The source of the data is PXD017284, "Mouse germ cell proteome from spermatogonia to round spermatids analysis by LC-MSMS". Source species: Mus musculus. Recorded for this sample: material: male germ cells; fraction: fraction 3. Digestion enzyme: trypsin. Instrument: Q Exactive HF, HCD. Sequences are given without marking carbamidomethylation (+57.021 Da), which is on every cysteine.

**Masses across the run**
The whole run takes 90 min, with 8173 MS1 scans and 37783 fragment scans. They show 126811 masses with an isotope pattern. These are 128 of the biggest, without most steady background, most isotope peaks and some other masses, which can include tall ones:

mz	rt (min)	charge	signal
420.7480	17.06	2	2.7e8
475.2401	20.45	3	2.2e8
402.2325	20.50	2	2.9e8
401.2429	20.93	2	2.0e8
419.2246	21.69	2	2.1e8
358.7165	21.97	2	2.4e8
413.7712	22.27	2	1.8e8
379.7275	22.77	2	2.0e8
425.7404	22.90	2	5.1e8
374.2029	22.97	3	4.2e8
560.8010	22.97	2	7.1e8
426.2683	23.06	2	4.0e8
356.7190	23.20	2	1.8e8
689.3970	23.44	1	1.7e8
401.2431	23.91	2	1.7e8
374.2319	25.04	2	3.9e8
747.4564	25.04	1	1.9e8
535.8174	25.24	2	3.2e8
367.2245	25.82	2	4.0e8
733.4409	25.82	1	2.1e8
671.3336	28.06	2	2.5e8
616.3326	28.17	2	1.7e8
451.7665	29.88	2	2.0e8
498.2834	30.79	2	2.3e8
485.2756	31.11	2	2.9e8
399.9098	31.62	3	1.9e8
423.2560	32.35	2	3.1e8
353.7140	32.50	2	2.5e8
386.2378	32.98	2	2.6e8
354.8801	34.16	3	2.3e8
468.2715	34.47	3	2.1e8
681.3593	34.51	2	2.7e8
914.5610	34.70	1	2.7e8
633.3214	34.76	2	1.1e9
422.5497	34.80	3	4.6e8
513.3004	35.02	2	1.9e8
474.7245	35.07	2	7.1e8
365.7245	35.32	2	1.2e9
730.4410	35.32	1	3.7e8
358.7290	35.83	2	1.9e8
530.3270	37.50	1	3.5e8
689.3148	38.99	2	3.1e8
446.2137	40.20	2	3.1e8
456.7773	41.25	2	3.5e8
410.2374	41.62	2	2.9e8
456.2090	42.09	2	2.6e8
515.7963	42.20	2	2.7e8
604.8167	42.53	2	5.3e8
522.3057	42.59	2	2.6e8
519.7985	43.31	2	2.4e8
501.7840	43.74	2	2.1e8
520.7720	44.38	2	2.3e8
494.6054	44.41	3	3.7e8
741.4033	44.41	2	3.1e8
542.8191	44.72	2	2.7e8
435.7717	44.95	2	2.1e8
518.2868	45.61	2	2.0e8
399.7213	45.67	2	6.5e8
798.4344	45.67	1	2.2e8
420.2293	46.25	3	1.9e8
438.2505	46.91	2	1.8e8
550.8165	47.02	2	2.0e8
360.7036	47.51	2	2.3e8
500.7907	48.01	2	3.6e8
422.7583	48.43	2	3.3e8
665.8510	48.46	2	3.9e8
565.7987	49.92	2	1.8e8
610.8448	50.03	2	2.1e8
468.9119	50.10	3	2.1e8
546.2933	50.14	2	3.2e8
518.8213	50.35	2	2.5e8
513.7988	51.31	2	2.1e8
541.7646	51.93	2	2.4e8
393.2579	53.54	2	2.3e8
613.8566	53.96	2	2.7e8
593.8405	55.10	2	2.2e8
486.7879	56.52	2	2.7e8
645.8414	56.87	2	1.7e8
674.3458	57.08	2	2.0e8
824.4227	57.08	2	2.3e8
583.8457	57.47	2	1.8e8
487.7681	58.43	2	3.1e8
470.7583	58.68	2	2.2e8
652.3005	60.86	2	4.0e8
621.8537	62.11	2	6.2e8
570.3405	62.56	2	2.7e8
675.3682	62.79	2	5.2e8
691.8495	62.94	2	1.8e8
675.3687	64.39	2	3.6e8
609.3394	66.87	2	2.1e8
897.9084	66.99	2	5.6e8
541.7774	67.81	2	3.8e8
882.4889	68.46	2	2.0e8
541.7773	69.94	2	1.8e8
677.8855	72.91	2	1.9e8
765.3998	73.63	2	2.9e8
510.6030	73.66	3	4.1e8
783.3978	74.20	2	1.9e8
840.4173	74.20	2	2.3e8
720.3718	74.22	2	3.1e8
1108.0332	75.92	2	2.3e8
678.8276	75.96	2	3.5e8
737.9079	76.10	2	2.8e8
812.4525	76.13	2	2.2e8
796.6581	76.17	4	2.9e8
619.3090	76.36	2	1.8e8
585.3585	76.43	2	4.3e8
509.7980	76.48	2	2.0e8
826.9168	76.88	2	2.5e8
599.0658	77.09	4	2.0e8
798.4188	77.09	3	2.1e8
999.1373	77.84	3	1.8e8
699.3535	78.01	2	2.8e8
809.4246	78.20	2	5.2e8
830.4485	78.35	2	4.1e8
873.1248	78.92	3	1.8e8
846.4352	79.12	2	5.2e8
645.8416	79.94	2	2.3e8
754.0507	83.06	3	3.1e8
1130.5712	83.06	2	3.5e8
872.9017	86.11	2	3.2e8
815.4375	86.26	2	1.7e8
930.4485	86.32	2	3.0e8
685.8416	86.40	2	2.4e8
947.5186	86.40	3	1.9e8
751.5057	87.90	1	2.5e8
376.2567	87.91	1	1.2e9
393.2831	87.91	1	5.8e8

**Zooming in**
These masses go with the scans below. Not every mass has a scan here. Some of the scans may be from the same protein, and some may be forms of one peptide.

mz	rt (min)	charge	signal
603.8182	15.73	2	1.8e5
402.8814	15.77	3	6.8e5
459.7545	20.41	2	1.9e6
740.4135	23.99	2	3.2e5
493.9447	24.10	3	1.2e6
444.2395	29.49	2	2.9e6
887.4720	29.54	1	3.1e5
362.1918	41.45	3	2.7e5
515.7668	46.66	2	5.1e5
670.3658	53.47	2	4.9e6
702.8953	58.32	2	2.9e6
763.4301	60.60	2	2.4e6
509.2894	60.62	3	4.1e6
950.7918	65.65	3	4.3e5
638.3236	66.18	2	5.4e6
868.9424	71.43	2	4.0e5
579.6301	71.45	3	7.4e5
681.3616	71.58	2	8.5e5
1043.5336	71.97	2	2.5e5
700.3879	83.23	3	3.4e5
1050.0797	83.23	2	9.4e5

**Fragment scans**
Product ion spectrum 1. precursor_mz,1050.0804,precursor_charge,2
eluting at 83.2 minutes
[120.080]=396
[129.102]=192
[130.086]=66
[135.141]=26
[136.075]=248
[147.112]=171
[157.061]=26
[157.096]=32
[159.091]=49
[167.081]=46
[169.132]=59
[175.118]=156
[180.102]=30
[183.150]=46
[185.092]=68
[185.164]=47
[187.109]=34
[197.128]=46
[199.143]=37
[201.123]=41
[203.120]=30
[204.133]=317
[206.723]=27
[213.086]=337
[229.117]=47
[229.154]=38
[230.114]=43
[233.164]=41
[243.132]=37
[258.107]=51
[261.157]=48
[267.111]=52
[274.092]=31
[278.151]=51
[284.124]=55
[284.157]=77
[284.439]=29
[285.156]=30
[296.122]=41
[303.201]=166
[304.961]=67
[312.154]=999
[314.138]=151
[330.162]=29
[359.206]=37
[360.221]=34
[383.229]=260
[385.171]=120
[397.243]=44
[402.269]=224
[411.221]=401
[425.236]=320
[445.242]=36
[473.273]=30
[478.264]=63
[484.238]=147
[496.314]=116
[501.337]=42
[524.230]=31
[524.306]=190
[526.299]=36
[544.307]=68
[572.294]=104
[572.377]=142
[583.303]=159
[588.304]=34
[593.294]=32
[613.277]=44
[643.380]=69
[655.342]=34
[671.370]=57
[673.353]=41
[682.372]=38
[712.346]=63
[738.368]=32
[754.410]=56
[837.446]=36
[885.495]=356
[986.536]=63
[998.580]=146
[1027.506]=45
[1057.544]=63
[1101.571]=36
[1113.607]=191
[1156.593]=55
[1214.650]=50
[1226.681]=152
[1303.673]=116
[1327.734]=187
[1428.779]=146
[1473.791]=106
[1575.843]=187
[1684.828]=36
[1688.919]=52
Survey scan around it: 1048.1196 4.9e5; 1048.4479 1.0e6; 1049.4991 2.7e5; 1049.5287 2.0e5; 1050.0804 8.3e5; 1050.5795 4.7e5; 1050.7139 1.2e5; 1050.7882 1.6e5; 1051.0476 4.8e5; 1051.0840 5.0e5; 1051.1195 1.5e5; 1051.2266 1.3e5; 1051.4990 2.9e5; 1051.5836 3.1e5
Annotation:
mz,ion
147.112,y(1) +K
204.133,y(2) +G
303.201,y(3) +V
402.269,y(4) +V
501.337,y(5) +V
572.377,y(6) +A
885.495,y(9) +PTD
998.580,y(10) +L
1113.607,y(11) +D
1226.681,y(12) +I
1327.734,y(13) +T
1428.779,y(14) +T
1575.843,y(15) +F
1688.919,y(16) +L
197.128,b(2) +VP
312.154,b(3) +D
411.221,b(4) +V
524.306,b(5) +L
671.370,b(6) +F
986.536,b(9) +TTI
1101.571,b(10) +D
1214.650,b(11) +L
129.102,y(1)-H2O
130.086,y(1)-NH3
187.109,y(2)-NH3
754.410,b(7)-H2O
169.132,a(2)
284.157,a(3)
383.229,a(4)
643.380,a(6)
157.096,VG internal
185.092,PD-CO internal
199.143,VV internal
201.123,ID-CO internal
213.086,PD internal
229.117,ID internal
233.164,LF-CO internal
261.157,LF internal
330.162,TID internal
385.171,PTDA internal
425.236,PDVL internal
484.238,PTDAV internal
583.303,PTDAVV internal
673.353,PDVLFT internal
120.080,F immonium
Proposed sequence: VPDVLFTTIDLPTDAVVVGK - very high

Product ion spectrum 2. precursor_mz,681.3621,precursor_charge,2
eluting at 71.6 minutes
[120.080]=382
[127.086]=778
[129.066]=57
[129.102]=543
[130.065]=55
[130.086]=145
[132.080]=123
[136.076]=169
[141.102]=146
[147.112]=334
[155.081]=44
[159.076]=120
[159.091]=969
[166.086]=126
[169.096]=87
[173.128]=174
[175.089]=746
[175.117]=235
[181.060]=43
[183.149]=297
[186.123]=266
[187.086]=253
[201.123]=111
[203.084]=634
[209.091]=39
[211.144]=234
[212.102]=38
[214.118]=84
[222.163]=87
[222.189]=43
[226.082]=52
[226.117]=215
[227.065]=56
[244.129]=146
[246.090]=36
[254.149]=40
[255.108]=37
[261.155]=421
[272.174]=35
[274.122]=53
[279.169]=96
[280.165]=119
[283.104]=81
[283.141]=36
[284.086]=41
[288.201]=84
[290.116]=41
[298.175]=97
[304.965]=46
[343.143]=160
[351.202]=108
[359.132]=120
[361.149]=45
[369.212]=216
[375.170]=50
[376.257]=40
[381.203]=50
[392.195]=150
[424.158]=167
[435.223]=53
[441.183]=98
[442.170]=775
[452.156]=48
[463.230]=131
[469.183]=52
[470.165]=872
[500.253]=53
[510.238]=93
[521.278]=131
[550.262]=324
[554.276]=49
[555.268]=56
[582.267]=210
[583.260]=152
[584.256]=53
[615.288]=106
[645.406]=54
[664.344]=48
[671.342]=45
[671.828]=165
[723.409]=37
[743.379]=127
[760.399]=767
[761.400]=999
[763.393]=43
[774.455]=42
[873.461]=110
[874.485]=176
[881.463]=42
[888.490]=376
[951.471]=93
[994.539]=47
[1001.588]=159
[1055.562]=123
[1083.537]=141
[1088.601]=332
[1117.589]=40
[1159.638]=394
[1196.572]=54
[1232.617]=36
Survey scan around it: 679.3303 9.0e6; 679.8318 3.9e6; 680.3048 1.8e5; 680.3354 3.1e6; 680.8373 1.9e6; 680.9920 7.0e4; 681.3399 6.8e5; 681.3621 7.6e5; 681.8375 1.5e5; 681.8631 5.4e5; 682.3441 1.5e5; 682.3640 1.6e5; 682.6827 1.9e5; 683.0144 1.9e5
Annotation:
mz,ion
166.086,y(1) +F
279.169,y(2) +I
645.406,y(5) +RPI
774.455,y(6) +E
888.490,y(7) +N
1001.588,y(8) +I
1088.601,y(9) +S
1159.638,y(10) +A
203.084,b(2) +AM
274.122,b(3) +A
361.149,b(4) +S
343.143,b(4)-H2O
175.089,a(2)
290.116,MAS internal
120.080,F immonium
Proposed sequence: AMASINERPIIF - very high

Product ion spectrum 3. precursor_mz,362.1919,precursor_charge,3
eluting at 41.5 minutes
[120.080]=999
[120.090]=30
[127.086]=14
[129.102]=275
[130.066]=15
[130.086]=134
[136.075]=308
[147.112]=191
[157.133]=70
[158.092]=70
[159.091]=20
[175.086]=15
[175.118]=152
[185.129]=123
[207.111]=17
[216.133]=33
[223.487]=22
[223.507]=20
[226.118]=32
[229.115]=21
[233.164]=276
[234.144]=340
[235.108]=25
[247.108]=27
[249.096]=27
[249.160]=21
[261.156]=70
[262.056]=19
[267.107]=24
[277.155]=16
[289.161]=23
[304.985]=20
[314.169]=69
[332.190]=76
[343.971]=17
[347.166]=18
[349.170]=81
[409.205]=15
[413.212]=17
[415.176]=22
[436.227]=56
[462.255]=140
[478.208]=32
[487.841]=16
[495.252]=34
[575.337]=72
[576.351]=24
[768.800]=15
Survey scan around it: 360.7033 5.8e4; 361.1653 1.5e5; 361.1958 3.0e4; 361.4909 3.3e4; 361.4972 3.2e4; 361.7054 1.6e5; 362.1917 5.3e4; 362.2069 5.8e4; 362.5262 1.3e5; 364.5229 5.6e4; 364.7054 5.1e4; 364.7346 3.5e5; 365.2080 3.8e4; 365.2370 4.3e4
Annotation:
mz,ion
147.112,y(1) +K
261.156,y(2) +N
332.190,y(3) +A
495.252,y(4) +Y
185.129,b(2) +LA
314.169,b(3) +E
129.102,y(1)-H2O
130.086,y(1)-NH3
157.133,a(2)
136.075,Y immonium
Proposed sequence: LAEYLYANK - very high

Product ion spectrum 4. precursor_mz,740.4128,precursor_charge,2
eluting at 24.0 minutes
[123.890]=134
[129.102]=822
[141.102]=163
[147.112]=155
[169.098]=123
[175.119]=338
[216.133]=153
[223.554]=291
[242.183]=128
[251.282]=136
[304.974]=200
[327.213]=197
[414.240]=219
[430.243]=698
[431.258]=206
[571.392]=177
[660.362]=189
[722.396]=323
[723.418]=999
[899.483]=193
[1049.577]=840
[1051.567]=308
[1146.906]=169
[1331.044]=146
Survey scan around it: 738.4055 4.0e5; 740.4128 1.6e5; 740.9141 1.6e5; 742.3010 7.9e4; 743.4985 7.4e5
Annotation:
mz,ion
175.119,y(1) +R
571.392,y(5)
1049.577,y(9)
216.133,b(2) +KS
431.258,b(4) +SK
327.213,y(3)-H2O
414.240,b(4)-NH3
Proposed sequence: KSSKPHEDIIGIR - high

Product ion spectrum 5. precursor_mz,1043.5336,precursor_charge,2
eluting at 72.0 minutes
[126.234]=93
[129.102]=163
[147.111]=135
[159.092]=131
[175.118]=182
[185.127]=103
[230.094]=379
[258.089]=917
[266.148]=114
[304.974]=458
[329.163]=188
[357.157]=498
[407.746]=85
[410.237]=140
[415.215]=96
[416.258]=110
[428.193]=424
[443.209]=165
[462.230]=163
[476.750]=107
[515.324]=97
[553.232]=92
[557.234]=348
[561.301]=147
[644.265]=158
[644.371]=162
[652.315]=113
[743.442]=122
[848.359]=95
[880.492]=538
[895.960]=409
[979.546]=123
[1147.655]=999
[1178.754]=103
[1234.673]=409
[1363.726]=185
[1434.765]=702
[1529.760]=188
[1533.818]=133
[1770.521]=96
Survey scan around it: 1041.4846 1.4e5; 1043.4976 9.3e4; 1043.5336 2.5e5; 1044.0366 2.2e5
Annotation:
mz,ion
175.118,y(1) +R
416.258,y(3) +LQ
515.324,y(4) +V
644.371,y(5) +E
743.442,y(6) +V
880.492,y(7) +H
1147.655,y(10) +PAV
1234.673,y(11) +S
1363.726,y(12) +E
1434.765,y(13) +A
1533.818,y(14) +V
895.960,y(16)^2 +PC
652.315,b(6)
185.127,AL internal
230.094,PC-CO internal
258.089,PC internal
357.157,PCV internal
428.193,PCVA internal
557.234,PCVAE internal
644.265,PCVAES internal
Proposed sequence: [-17.0265]-QALPCVAESPAVHVEVLQR - very high

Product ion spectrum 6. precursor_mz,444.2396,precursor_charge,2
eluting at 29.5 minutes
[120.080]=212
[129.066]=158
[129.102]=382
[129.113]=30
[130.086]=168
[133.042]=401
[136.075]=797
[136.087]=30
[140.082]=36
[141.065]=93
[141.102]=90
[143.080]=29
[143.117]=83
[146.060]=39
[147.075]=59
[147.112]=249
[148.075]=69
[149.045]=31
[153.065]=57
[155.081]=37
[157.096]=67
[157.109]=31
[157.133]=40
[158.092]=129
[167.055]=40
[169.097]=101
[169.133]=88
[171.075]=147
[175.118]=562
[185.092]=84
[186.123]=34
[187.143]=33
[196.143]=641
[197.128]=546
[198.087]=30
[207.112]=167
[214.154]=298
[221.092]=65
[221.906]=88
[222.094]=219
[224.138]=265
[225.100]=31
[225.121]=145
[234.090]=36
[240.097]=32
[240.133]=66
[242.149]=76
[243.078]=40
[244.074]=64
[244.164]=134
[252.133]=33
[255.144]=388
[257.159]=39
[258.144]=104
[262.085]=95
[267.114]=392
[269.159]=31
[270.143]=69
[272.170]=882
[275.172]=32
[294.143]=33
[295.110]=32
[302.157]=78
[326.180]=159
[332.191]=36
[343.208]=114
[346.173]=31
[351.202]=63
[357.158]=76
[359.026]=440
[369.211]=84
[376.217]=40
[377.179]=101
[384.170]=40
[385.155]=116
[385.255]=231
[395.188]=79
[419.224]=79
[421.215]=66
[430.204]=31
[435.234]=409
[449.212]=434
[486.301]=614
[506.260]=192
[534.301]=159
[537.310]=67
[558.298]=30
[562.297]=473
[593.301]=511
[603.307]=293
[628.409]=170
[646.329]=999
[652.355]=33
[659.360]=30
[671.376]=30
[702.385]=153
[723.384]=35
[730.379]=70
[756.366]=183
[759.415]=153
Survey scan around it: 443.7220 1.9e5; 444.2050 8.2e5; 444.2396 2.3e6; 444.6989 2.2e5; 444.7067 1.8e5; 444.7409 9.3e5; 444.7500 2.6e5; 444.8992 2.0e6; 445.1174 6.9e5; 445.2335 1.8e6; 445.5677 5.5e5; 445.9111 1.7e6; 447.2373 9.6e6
Annotation:
mz,ion
175.118,y(1) +R
272.170,y(2) +P
385.255,y(3) +I
486.301,y(4) +T
646.329,y(5) +C
759.415,y(6) +L
242.149,b(2) +QL
157.109,y(1)-H2O
158.092,y(1)-NH3
255.144,y(2)-NH3
224.138,b(2)-H2O
225.121,b(2)-NH3
384.170,b(3)-H2O
385.155,b(3)-NH3
214.154,a(2)
435.234,parent-H2O^2
129.113,R immonium
133.042,C(cam) immonium
Proposed sequence: QLCTIPR - very high
Further peaks fit a co-eluting peptide: RYELPAPSSGQK (3+, m/z 444.90): y(1) 147.112, y(2) 275.172, y(3) 332.191, y(4) 419.224, b(3) 449.212, b(4) 562.297, y(6) 603.307

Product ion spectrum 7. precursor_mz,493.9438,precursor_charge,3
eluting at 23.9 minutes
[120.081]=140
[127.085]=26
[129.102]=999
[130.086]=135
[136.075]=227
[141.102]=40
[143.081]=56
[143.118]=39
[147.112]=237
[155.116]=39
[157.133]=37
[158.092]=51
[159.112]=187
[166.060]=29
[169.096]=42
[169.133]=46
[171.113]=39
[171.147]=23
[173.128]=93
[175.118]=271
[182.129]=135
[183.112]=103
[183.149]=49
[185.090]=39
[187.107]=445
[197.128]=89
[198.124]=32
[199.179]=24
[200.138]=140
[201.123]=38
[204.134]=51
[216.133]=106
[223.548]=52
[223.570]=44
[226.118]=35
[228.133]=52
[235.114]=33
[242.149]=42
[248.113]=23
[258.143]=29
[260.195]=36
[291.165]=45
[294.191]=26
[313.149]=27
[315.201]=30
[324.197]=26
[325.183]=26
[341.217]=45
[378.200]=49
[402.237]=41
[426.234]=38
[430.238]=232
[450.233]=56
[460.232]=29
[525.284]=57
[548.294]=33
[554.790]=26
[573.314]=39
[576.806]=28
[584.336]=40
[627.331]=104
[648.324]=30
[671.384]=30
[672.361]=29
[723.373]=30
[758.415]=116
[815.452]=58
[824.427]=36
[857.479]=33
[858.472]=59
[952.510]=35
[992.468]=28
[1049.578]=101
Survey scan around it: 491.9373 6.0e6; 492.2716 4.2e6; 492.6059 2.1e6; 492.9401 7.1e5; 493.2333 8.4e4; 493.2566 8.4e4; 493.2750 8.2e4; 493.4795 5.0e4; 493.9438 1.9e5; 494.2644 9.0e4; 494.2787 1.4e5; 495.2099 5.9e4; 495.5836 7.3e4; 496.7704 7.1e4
The same neutral mass as scan 4, at another charge and at about the same time. Recurring here: scan 4's b(2), y(1) and y(9).
Annotation:
mz,ion
175.118,y(1) +R
815.452,y(7)
952.510,y(8) +H
1049.578,y(9) +P
525.284,y(9)^2
216.133,b(2) +KS
158.092,y(1)-NH3
198.124,b(2)-H2O
143.081,b(3)-H2O^2
Proposed sequence: KSSKPHEDIIGIR - high

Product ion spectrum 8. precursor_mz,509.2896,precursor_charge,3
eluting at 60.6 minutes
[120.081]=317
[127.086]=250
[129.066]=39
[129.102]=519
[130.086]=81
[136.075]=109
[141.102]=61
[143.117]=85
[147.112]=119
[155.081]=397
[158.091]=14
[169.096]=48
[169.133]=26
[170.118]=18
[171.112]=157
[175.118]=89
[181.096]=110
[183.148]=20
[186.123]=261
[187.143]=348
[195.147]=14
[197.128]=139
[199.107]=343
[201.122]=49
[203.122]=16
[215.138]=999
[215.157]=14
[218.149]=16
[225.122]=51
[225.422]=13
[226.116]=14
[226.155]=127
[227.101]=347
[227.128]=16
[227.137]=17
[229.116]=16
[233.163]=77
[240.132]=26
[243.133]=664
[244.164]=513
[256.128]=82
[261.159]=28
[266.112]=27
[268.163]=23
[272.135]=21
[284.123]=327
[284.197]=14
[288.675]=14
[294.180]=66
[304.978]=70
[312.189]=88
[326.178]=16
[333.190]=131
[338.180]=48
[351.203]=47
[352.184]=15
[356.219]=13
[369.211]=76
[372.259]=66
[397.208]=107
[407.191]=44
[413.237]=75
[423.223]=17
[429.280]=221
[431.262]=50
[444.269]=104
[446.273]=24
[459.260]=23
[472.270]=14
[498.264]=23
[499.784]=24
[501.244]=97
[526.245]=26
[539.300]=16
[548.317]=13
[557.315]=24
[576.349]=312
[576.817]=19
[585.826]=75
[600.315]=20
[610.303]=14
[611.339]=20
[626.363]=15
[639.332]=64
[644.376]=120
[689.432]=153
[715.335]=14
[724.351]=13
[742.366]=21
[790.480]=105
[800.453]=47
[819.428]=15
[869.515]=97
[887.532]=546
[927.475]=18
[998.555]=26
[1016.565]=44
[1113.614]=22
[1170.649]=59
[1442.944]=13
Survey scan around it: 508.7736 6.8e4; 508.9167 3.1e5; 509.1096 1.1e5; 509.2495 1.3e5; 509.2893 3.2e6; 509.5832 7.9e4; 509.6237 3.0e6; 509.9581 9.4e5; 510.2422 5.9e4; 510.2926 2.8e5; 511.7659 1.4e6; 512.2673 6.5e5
Annotation:
mz,ion
147.112,y(1) +K
244.164,y(2) +P
372.259,y(3) +K
429.280,y(4) +G
576.349,y(5) +F
288.675,y(5)^2
689.432,y(6) +L
790.480,y(7) +T
887.532,y(8) +P
444.269,y(8)^2
1016.565,y(9) +E
557.315,y(10)^2 +P
1170.649,y(11) +G
585.826,y(11)^2
243.133,b(2) +IE
356.219,b(3) +I
413.237,b(4) +G
639.332,b(6) +PE
129.102,y(1)-H2O
130.086,y(1)-NH3
226.155,y(2)-H2O
227.137,y(2)-NH3
869.515,y(8)-H2O
998.555,y(9)-H2O
499.784,y(9)-H2O^2
548.317,y(10)-H2O^2
576.817,y(11)-H2O^2
225.122,b(2)-H2O
819.428,b(8)-H2O
215.138,a(2)
611.339,a(6)
127.086,GP-CO internal
143.117,IG-CO internal
155.081,GP internal
171.112,IG internal
181.096,PT-H2O internal
186.123,GK internal
199.107,PT internal
227.101,PE internal
233.163,LF-CO internal
261.159,LF internal
266.112,GPE-H2O internal
268.163,IGP internal
284.123,GPE internal
294.180,PTL-H2O internal
312.189,PTL internal
333.190,FGK internal
397.208,EIGP internal
446.273,LFGK internal
459.260,PTLF internal
644.376,PTLFGK internal
120.081,F immonium
Proposed sequence: IEIGPEPTLFGKPK - very high

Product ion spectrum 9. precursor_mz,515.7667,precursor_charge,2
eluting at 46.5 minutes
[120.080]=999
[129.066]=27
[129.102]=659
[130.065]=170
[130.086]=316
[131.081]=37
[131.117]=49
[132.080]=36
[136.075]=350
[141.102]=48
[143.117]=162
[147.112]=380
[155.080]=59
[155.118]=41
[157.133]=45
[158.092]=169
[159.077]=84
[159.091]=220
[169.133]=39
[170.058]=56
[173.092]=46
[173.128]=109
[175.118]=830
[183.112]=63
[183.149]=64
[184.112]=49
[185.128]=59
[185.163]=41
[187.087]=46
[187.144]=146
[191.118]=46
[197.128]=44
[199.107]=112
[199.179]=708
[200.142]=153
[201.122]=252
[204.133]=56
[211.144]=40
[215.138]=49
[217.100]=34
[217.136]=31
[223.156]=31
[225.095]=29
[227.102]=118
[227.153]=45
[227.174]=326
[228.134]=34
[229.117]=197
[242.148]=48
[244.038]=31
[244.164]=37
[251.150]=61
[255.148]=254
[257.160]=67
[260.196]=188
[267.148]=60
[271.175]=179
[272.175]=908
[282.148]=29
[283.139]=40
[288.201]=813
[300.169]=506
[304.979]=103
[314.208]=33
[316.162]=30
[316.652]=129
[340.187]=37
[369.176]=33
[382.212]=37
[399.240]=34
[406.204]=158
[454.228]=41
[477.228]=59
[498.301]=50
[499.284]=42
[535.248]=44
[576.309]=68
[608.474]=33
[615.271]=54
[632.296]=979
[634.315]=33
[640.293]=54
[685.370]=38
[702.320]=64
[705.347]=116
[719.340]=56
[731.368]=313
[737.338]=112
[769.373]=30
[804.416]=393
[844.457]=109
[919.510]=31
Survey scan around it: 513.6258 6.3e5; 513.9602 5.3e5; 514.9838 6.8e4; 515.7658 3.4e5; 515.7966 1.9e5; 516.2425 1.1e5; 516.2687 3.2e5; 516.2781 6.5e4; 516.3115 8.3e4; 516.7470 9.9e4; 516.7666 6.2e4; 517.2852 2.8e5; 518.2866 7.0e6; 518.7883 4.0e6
Annotation:
mz,ion
175.118,y(1) +R
406.204,y(4) +SSG
535.248,y(5) +E
632.296,y(6) +P
316.652,y(6)^2
731.368,y(7) +V
844.457,y(8) +L
300.169,b(2) +WL
399.240,b(3) +V
158.092,y(1)-NH3
615.271,y(6)-NH3
272.175,a(2)
159.091,W immonium
Proposed sequence: WLVPESSGR - very high

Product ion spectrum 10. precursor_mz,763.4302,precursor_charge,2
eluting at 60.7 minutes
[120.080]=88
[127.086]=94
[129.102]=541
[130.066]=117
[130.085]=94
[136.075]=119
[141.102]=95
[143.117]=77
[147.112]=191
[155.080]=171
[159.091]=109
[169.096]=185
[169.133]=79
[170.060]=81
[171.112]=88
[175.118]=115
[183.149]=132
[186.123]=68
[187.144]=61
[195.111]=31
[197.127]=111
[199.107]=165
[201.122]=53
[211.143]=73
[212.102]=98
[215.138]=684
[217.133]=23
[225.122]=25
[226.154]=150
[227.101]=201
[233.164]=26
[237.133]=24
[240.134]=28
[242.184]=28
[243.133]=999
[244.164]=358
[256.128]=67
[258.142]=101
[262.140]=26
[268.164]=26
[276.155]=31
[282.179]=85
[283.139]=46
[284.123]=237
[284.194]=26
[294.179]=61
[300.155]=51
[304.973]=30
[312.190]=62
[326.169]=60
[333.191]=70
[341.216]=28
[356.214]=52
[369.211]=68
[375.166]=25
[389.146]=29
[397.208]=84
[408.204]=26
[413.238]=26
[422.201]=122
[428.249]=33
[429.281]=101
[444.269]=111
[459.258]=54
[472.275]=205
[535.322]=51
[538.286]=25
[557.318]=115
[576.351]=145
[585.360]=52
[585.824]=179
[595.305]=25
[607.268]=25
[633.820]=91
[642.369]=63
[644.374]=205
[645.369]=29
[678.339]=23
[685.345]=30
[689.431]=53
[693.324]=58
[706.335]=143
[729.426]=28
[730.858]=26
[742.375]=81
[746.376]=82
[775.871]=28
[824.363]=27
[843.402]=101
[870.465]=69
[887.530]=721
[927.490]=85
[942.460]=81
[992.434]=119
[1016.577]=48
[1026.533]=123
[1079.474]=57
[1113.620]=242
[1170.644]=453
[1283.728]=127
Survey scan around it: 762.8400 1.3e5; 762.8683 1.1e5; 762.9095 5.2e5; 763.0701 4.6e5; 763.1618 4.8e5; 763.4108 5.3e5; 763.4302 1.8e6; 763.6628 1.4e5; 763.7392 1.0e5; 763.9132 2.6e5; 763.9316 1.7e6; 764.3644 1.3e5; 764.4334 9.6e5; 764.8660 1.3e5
The same neutral mass as scan 8, in a different charge state and at about the same time. The peaks in common include that scan's y(5), y(6), y(8), y(8)^2, y(9), y(10)^2, y(11) and y(11)^2.
Annotation:
mz,ion
147.112,y(1) +K
244.164,y(2) +P
429.281,y(4) +GK
576.351,y(5) +F
689.431,y(6) +L
887.530,y(8) +PT
444.269,y(8)^2
1016.577,y(9) +E
1113.620,y(10) +P
557.318,y(10)^2
1170.644,y(11) +G
585.824,y(11)^2
1283.728,y(12) +I
642.369,y(12)^2
243.133,b(2) +IE
356.214,b(3) +I
413.238,b(4) +G
129.102,y(1)-H2O
130.085,y(1)-NH3
226.154,y(2)-H2O
225.122,b(2)-H2O
215.138,a(2)
127.086,GP-CO internal
143.117,IG-CO internal
155.080,GP internal
171.112,IG internal
186.123,GK internal
199.107,PT internal
227.101,PE internal
268.164,IGP internal
284.123,GPE internal
294.179,PTL-H2O internal
300.155,EIG internal
312.190,PTL internal
333.191,FGK internal
397.208,EIGP internal
459.258,PTLF internal
538.286,PEPTL internal
644.374,PTLFGK internal
120.080,F immonium
Proposed sequence: IEIGPEPTLFGKPK - very high

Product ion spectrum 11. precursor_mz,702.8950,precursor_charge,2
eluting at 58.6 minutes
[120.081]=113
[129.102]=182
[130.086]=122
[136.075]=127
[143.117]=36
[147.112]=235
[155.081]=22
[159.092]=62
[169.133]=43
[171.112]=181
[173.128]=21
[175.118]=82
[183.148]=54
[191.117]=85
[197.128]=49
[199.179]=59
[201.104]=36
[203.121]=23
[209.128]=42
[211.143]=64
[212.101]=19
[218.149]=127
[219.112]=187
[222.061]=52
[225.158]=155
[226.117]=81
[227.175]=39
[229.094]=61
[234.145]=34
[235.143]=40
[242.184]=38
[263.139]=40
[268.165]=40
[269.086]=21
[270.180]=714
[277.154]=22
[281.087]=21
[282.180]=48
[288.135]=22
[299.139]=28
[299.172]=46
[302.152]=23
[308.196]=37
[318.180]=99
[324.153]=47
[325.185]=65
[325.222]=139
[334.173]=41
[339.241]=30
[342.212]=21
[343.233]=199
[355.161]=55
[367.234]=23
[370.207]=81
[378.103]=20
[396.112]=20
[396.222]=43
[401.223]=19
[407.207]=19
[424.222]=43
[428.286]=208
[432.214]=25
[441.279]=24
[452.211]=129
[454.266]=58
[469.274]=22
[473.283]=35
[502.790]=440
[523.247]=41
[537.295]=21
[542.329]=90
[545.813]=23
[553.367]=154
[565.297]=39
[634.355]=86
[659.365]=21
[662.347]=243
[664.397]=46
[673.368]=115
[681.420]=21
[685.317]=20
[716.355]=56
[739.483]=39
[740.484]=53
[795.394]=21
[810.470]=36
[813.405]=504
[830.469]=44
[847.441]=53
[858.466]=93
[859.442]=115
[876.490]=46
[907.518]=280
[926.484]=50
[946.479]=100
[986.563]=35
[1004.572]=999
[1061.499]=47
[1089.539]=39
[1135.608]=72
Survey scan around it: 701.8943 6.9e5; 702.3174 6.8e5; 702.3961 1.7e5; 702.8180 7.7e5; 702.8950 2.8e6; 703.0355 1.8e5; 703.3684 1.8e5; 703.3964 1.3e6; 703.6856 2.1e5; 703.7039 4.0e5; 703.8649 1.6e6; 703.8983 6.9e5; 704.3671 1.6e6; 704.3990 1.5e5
Annotation:
mz,ion
147.112,y(1) +K
343.233,y(3) +PV
553.367,y(5) +PL
681.420,y(6) +Q
810.470,y(7) +E
907.518,y(8) +P
454.266,y(8)^2
1004.572,y(9) +P
502.790,y(9)^2
1135.608,y(10) +M
171.112,b(2) +LG
270.180,b(3) +V
401.223,b(4) +M
129.102,y(1)-H2O
130.086,y(1)-NH3
325.222,y(3)-H2O
664.397,y(6)-NH3
986.563,y(9)-H2O
143.117,a(2)
242.184,a(3)
169.133,PV-CO internal
183.148,PL-CO internal
197.128,PV internal
211.143,PL internal
226.117,QP internal
288.135,GVM internal
308.196,PLP internal
324.153,PPE internal
355.161,PEQ internal
452.211,PPEQ internal
565.297,PEQPL internal
662.347,PPEQPL internal
Proposed sequence: LGVMPPEQPLPVK - very high
Further peaks fit a co-eluting peptide: FAVYLPPQAESGK (2+, m/z 703.87): b(2) 219.112, b(3) 318.180, y(7) 716.355, y(8) 813.405, y(9) 926.484

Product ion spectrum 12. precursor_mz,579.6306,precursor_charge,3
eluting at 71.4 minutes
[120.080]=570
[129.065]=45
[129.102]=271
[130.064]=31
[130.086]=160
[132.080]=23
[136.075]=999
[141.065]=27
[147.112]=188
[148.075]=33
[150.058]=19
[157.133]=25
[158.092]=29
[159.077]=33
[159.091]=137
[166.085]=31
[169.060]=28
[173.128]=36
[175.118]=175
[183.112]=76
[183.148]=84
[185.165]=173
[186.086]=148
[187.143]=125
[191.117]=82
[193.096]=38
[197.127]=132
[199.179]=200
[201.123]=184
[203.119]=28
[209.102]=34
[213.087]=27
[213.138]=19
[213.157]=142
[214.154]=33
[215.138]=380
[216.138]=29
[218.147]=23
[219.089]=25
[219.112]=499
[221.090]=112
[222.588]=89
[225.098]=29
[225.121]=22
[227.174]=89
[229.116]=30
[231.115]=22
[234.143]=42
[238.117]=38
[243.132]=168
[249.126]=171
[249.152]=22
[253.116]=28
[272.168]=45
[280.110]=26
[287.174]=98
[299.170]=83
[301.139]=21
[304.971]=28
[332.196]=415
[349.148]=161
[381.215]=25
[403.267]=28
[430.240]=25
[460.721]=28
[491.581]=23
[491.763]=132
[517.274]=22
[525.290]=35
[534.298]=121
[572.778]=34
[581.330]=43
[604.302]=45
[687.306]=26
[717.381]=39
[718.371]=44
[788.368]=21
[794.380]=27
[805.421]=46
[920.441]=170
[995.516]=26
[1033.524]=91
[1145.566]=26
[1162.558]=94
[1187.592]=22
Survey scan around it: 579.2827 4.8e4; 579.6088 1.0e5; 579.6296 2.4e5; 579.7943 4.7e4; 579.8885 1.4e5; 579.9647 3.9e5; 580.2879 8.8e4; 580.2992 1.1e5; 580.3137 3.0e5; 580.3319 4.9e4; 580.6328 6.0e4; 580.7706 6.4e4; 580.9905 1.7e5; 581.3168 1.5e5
Annotation:
mz,ion
147.112,y(1) +K
234.143,y(2) +S
381.215,y(3) +F
581.330,y(5) +SL
718.371,y(6) +H
805.421,y(7) +S
920.441,y(8) +N[+0.9840]
460.721,y(8)^2
1033.524,y(9) +I
517.274,y(9)^2
1162.558,y(10) +E
221.090,b(2) +YG
349.148,b(3) +Q
129.102,y(1)-H2O
130.086,y(1)-NH3
216.138,y(2)-H2O
1145.566,y(10)-NH3
572.778,y(10)-H2O^2
193.096,a(2)
299.170,GQL internal
120.080,F immonium
136.075,Y immonium
Proposed sequence: YGQLIEIN[+0.9840]SHSLFSK - very high

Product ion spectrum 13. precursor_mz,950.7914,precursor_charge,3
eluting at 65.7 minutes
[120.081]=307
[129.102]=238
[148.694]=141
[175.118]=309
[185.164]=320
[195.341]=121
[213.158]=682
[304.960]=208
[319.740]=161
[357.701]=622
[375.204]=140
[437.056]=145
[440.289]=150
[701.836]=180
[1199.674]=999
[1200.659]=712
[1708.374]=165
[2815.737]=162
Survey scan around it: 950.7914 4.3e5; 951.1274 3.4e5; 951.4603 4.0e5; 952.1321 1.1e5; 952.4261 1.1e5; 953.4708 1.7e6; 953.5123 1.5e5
Annotation: no assignments
Proposed sequence: unknown

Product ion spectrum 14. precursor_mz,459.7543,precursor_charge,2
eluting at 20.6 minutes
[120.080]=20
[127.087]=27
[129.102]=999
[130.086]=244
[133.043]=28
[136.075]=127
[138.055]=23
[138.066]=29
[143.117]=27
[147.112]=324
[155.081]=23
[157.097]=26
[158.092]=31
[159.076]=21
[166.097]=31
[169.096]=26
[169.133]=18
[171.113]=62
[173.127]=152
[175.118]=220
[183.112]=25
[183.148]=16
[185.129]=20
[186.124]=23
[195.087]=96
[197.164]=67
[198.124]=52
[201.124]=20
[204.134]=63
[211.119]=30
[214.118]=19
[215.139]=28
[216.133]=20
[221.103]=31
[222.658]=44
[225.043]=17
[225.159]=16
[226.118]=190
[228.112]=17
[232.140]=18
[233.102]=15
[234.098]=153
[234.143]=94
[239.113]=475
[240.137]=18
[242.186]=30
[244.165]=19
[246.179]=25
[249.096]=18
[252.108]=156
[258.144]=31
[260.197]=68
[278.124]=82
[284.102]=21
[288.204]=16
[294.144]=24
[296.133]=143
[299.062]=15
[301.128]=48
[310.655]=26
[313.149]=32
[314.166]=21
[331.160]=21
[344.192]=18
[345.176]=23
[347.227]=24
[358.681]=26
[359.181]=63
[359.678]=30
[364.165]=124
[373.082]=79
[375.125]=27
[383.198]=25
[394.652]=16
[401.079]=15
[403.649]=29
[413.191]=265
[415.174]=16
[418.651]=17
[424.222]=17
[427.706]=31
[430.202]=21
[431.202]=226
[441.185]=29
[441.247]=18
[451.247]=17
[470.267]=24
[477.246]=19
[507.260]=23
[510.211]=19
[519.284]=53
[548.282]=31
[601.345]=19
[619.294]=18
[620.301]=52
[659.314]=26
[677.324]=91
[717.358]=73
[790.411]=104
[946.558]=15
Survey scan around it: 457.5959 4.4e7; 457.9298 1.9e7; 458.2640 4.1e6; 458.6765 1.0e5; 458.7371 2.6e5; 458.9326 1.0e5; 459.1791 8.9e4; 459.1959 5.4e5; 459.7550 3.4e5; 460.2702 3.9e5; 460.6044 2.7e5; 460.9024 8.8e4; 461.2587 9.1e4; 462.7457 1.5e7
Annotation:
mz,ion
147.112,y(1) +K
204.134,y(2) +G
364.165,y(3) +C
477.246,y(4) +L
548.282,y(5) +A
677.324,y(6) +E
790.411,y(7) +L
242.186,b(2) +KL
129.102,y(1)-H2O
130.086,y(1)-NH3
186.124,y(2)-H2O
659.314,y(6)-H2O
225.159,b(2)-NH3
451.247,parent-NH3^2
133.043,C(cam) immonium
Proposed sequence: KLEALCGK - very high

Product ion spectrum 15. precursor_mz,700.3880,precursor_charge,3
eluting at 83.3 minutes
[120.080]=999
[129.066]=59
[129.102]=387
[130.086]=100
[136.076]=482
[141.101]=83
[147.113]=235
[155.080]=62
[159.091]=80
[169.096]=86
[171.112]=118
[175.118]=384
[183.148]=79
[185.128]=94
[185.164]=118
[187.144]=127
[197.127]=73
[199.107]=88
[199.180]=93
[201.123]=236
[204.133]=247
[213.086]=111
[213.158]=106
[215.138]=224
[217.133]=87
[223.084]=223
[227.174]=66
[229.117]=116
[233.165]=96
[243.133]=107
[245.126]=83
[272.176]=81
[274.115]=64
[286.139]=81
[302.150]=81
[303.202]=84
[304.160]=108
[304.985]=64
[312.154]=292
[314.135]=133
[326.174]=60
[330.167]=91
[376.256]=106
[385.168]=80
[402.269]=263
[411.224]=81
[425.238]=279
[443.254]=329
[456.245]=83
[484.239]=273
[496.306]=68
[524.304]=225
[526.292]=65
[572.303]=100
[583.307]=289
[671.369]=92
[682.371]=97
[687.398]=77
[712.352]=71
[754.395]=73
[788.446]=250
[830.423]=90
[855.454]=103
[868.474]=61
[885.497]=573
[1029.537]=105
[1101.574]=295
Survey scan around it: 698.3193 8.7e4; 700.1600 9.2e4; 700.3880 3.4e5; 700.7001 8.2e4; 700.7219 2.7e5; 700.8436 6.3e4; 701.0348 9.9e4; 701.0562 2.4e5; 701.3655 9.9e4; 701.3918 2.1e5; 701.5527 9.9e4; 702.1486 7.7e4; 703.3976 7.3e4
Same neutral mass as scan 1, at another charge and at about the same time. Shared peaks include that scan's b(5), b(6), b(10), y(1), y(2), y(3), y(4) and y(9).
Annotation:
mz,ion
147.113,y(1) +K
204.133,y(2) +G
303.202,y(3) +V
402.269,y(4) +V
687.398,y(7) +DAV
788.446,y(8) +T
885.497,y(9) +P
443.254,y(9)^2
197.127,b(2) +VP
312.154,b(3) +D
411.224,b(4) +V
524.304,b(5) +L
671.369,b(6) +F
1101.574,b(10)
129.102,y(1)-H2O
130.086,y(1)-NH3
868.474,y(9)-NH3
855.454,b(8)-H2O
496.306,a(5)
171.112,AV internal
185.164,VL-CO internal
187.144,TI-CO internal
199.107,PT internal
201.123,ID-CO internal
213.086,PD internal
213.158,VL internal
215.138,TI internal
229.117,ID internal
286.139,DAV internal
314.135,PTD internal
330.167,TID internal
385.168,PTDA internal
425.238,PDVL internal
484.239,PTDAV internal
572.303,PDVLF internal
583.307,PTDAVV internal
120.080,F immonium
Proposed sequence: VPDVLFTTIDLPTDAVVVGK - very high

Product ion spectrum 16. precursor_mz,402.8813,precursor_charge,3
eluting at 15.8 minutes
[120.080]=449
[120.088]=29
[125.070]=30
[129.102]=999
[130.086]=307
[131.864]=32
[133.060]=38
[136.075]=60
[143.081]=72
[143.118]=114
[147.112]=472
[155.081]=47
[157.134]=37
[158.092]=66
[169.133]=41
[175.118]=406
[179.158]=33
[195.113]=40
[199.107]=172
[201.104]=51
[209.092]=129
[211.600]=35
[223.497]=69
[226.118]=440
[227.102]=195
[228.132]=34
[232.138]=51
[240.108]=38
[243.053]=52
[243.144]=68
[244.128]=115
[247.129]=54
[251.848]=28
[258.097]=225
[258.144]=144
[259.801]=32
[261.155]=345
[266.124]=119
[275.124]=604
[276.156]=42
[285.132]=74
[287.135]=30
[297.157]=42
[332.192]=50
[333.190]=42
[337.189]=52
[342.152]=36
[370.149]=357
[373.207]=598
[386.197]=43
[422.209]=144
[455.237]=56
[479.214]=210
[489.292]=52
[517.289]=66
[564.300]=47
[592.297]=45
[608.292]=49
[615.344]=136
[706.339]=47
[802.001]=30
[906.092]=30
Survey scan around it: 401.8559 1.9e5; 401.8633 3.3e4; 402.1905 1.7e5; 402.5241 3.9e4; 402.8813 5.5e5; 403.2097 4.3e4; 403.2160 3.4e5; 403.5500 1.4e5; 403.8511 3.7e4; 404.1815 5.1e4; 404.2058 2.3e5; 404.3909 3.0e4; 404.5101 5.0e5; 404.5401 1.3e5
Annotation:
mz,ion
147.112,y(1) +K
276.156,y(2) +E
373.207,y(3) +P
615.344,y(5) +NK
275.124,b(2) +HH
211.600,b(3)^2 +F
479.214,b(4) +G
240.108,b(4)^2
592.297,b(5) +I
706.339,b(6) +N
129.102,y(1)-H2O
130.086,y(1)-NH3
258.144,y(2)-H2O
247.129,a(2)
564.300,a(5)
455.237,HFGI internal
120.080,F immonium
Proposed sequence: HHFGINKPEK - very high

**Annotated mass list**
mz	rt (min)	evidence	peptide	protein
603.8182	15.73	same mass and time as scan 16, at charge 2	HHFGINKPEK	Inpp5f
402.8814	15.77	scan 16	HHFGINKPEK	Inpp5f
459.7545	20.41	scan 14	KLEALCGK	Rcbtb1
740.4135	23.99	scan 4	KSSKPHEDIIGIR	Inpp5f
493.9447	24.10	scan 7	KSSKPHEDIIGIR	Inpp5f
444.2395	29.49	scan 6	QLCTIPR	Crebbp (or a close relative)
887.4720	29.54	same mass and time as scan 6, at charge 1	QLCTIPR	Crebbp (or a close relative)
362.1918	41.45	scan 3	LAEYLYANK	Me2
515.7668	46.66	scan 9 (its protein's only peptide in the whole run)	WLVPESSGR	Dcaf15 (rests on one peptide)
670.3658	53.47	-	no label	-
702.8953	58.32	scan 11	LGVMPPEQPLPVK	Inpp5f
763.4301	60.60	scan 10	IEIGPEPTLFGKPK	Inpp5f
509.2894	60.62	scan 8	IEIGPEPTLFGKPK	Inpp5f
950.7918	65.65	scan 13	no label	-
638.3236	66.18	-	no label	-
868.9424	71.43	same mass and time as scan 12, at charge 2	YGQLIEIN[+0.9840]SHSLFSK	Trip13
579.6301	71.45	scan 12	YGQLIEIN[+0.9840]SHSLFSK	Trip13
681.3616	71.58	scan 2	AMASINERPIIF	Me2
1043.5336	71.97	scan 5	[-17.0265]-QALPCVAESPAVHVEVLQR	Trip13
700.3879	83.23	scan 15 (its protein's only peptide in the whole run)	VPDVLFTTIDLPTDAVVVGK	C2cd5 (rests on one peptide)
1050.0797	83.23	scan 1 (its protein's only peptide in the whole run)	VPDVLFTTIDLPTDAVVVGK	C2cd5 (rests on one peptide)

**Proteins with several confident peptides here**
- Scans 2 and 3: 2 peptides of NAD-dependent malic enzyme, mitochondrial (Me2, Q99KE1). These scans cover residues 406-417 and 530-538 of its 589 residues.
- Scans 4, 7, 8, 10, 11 and 16: 4 peptides of Phosphatidylinositide phosphatase SAC2 (Inpp5f, Q8CDA1). These scans cover residues 110-119, 484-496, 675-688 and 751-763 of its 1132 residues.
- Scans 5 and 12: 2 peptides of Pachytene checkpoint protein 2 homolog (Trip13, Q3UA06). These scans cover residues 10-28 and 206-220 of its 432 residues.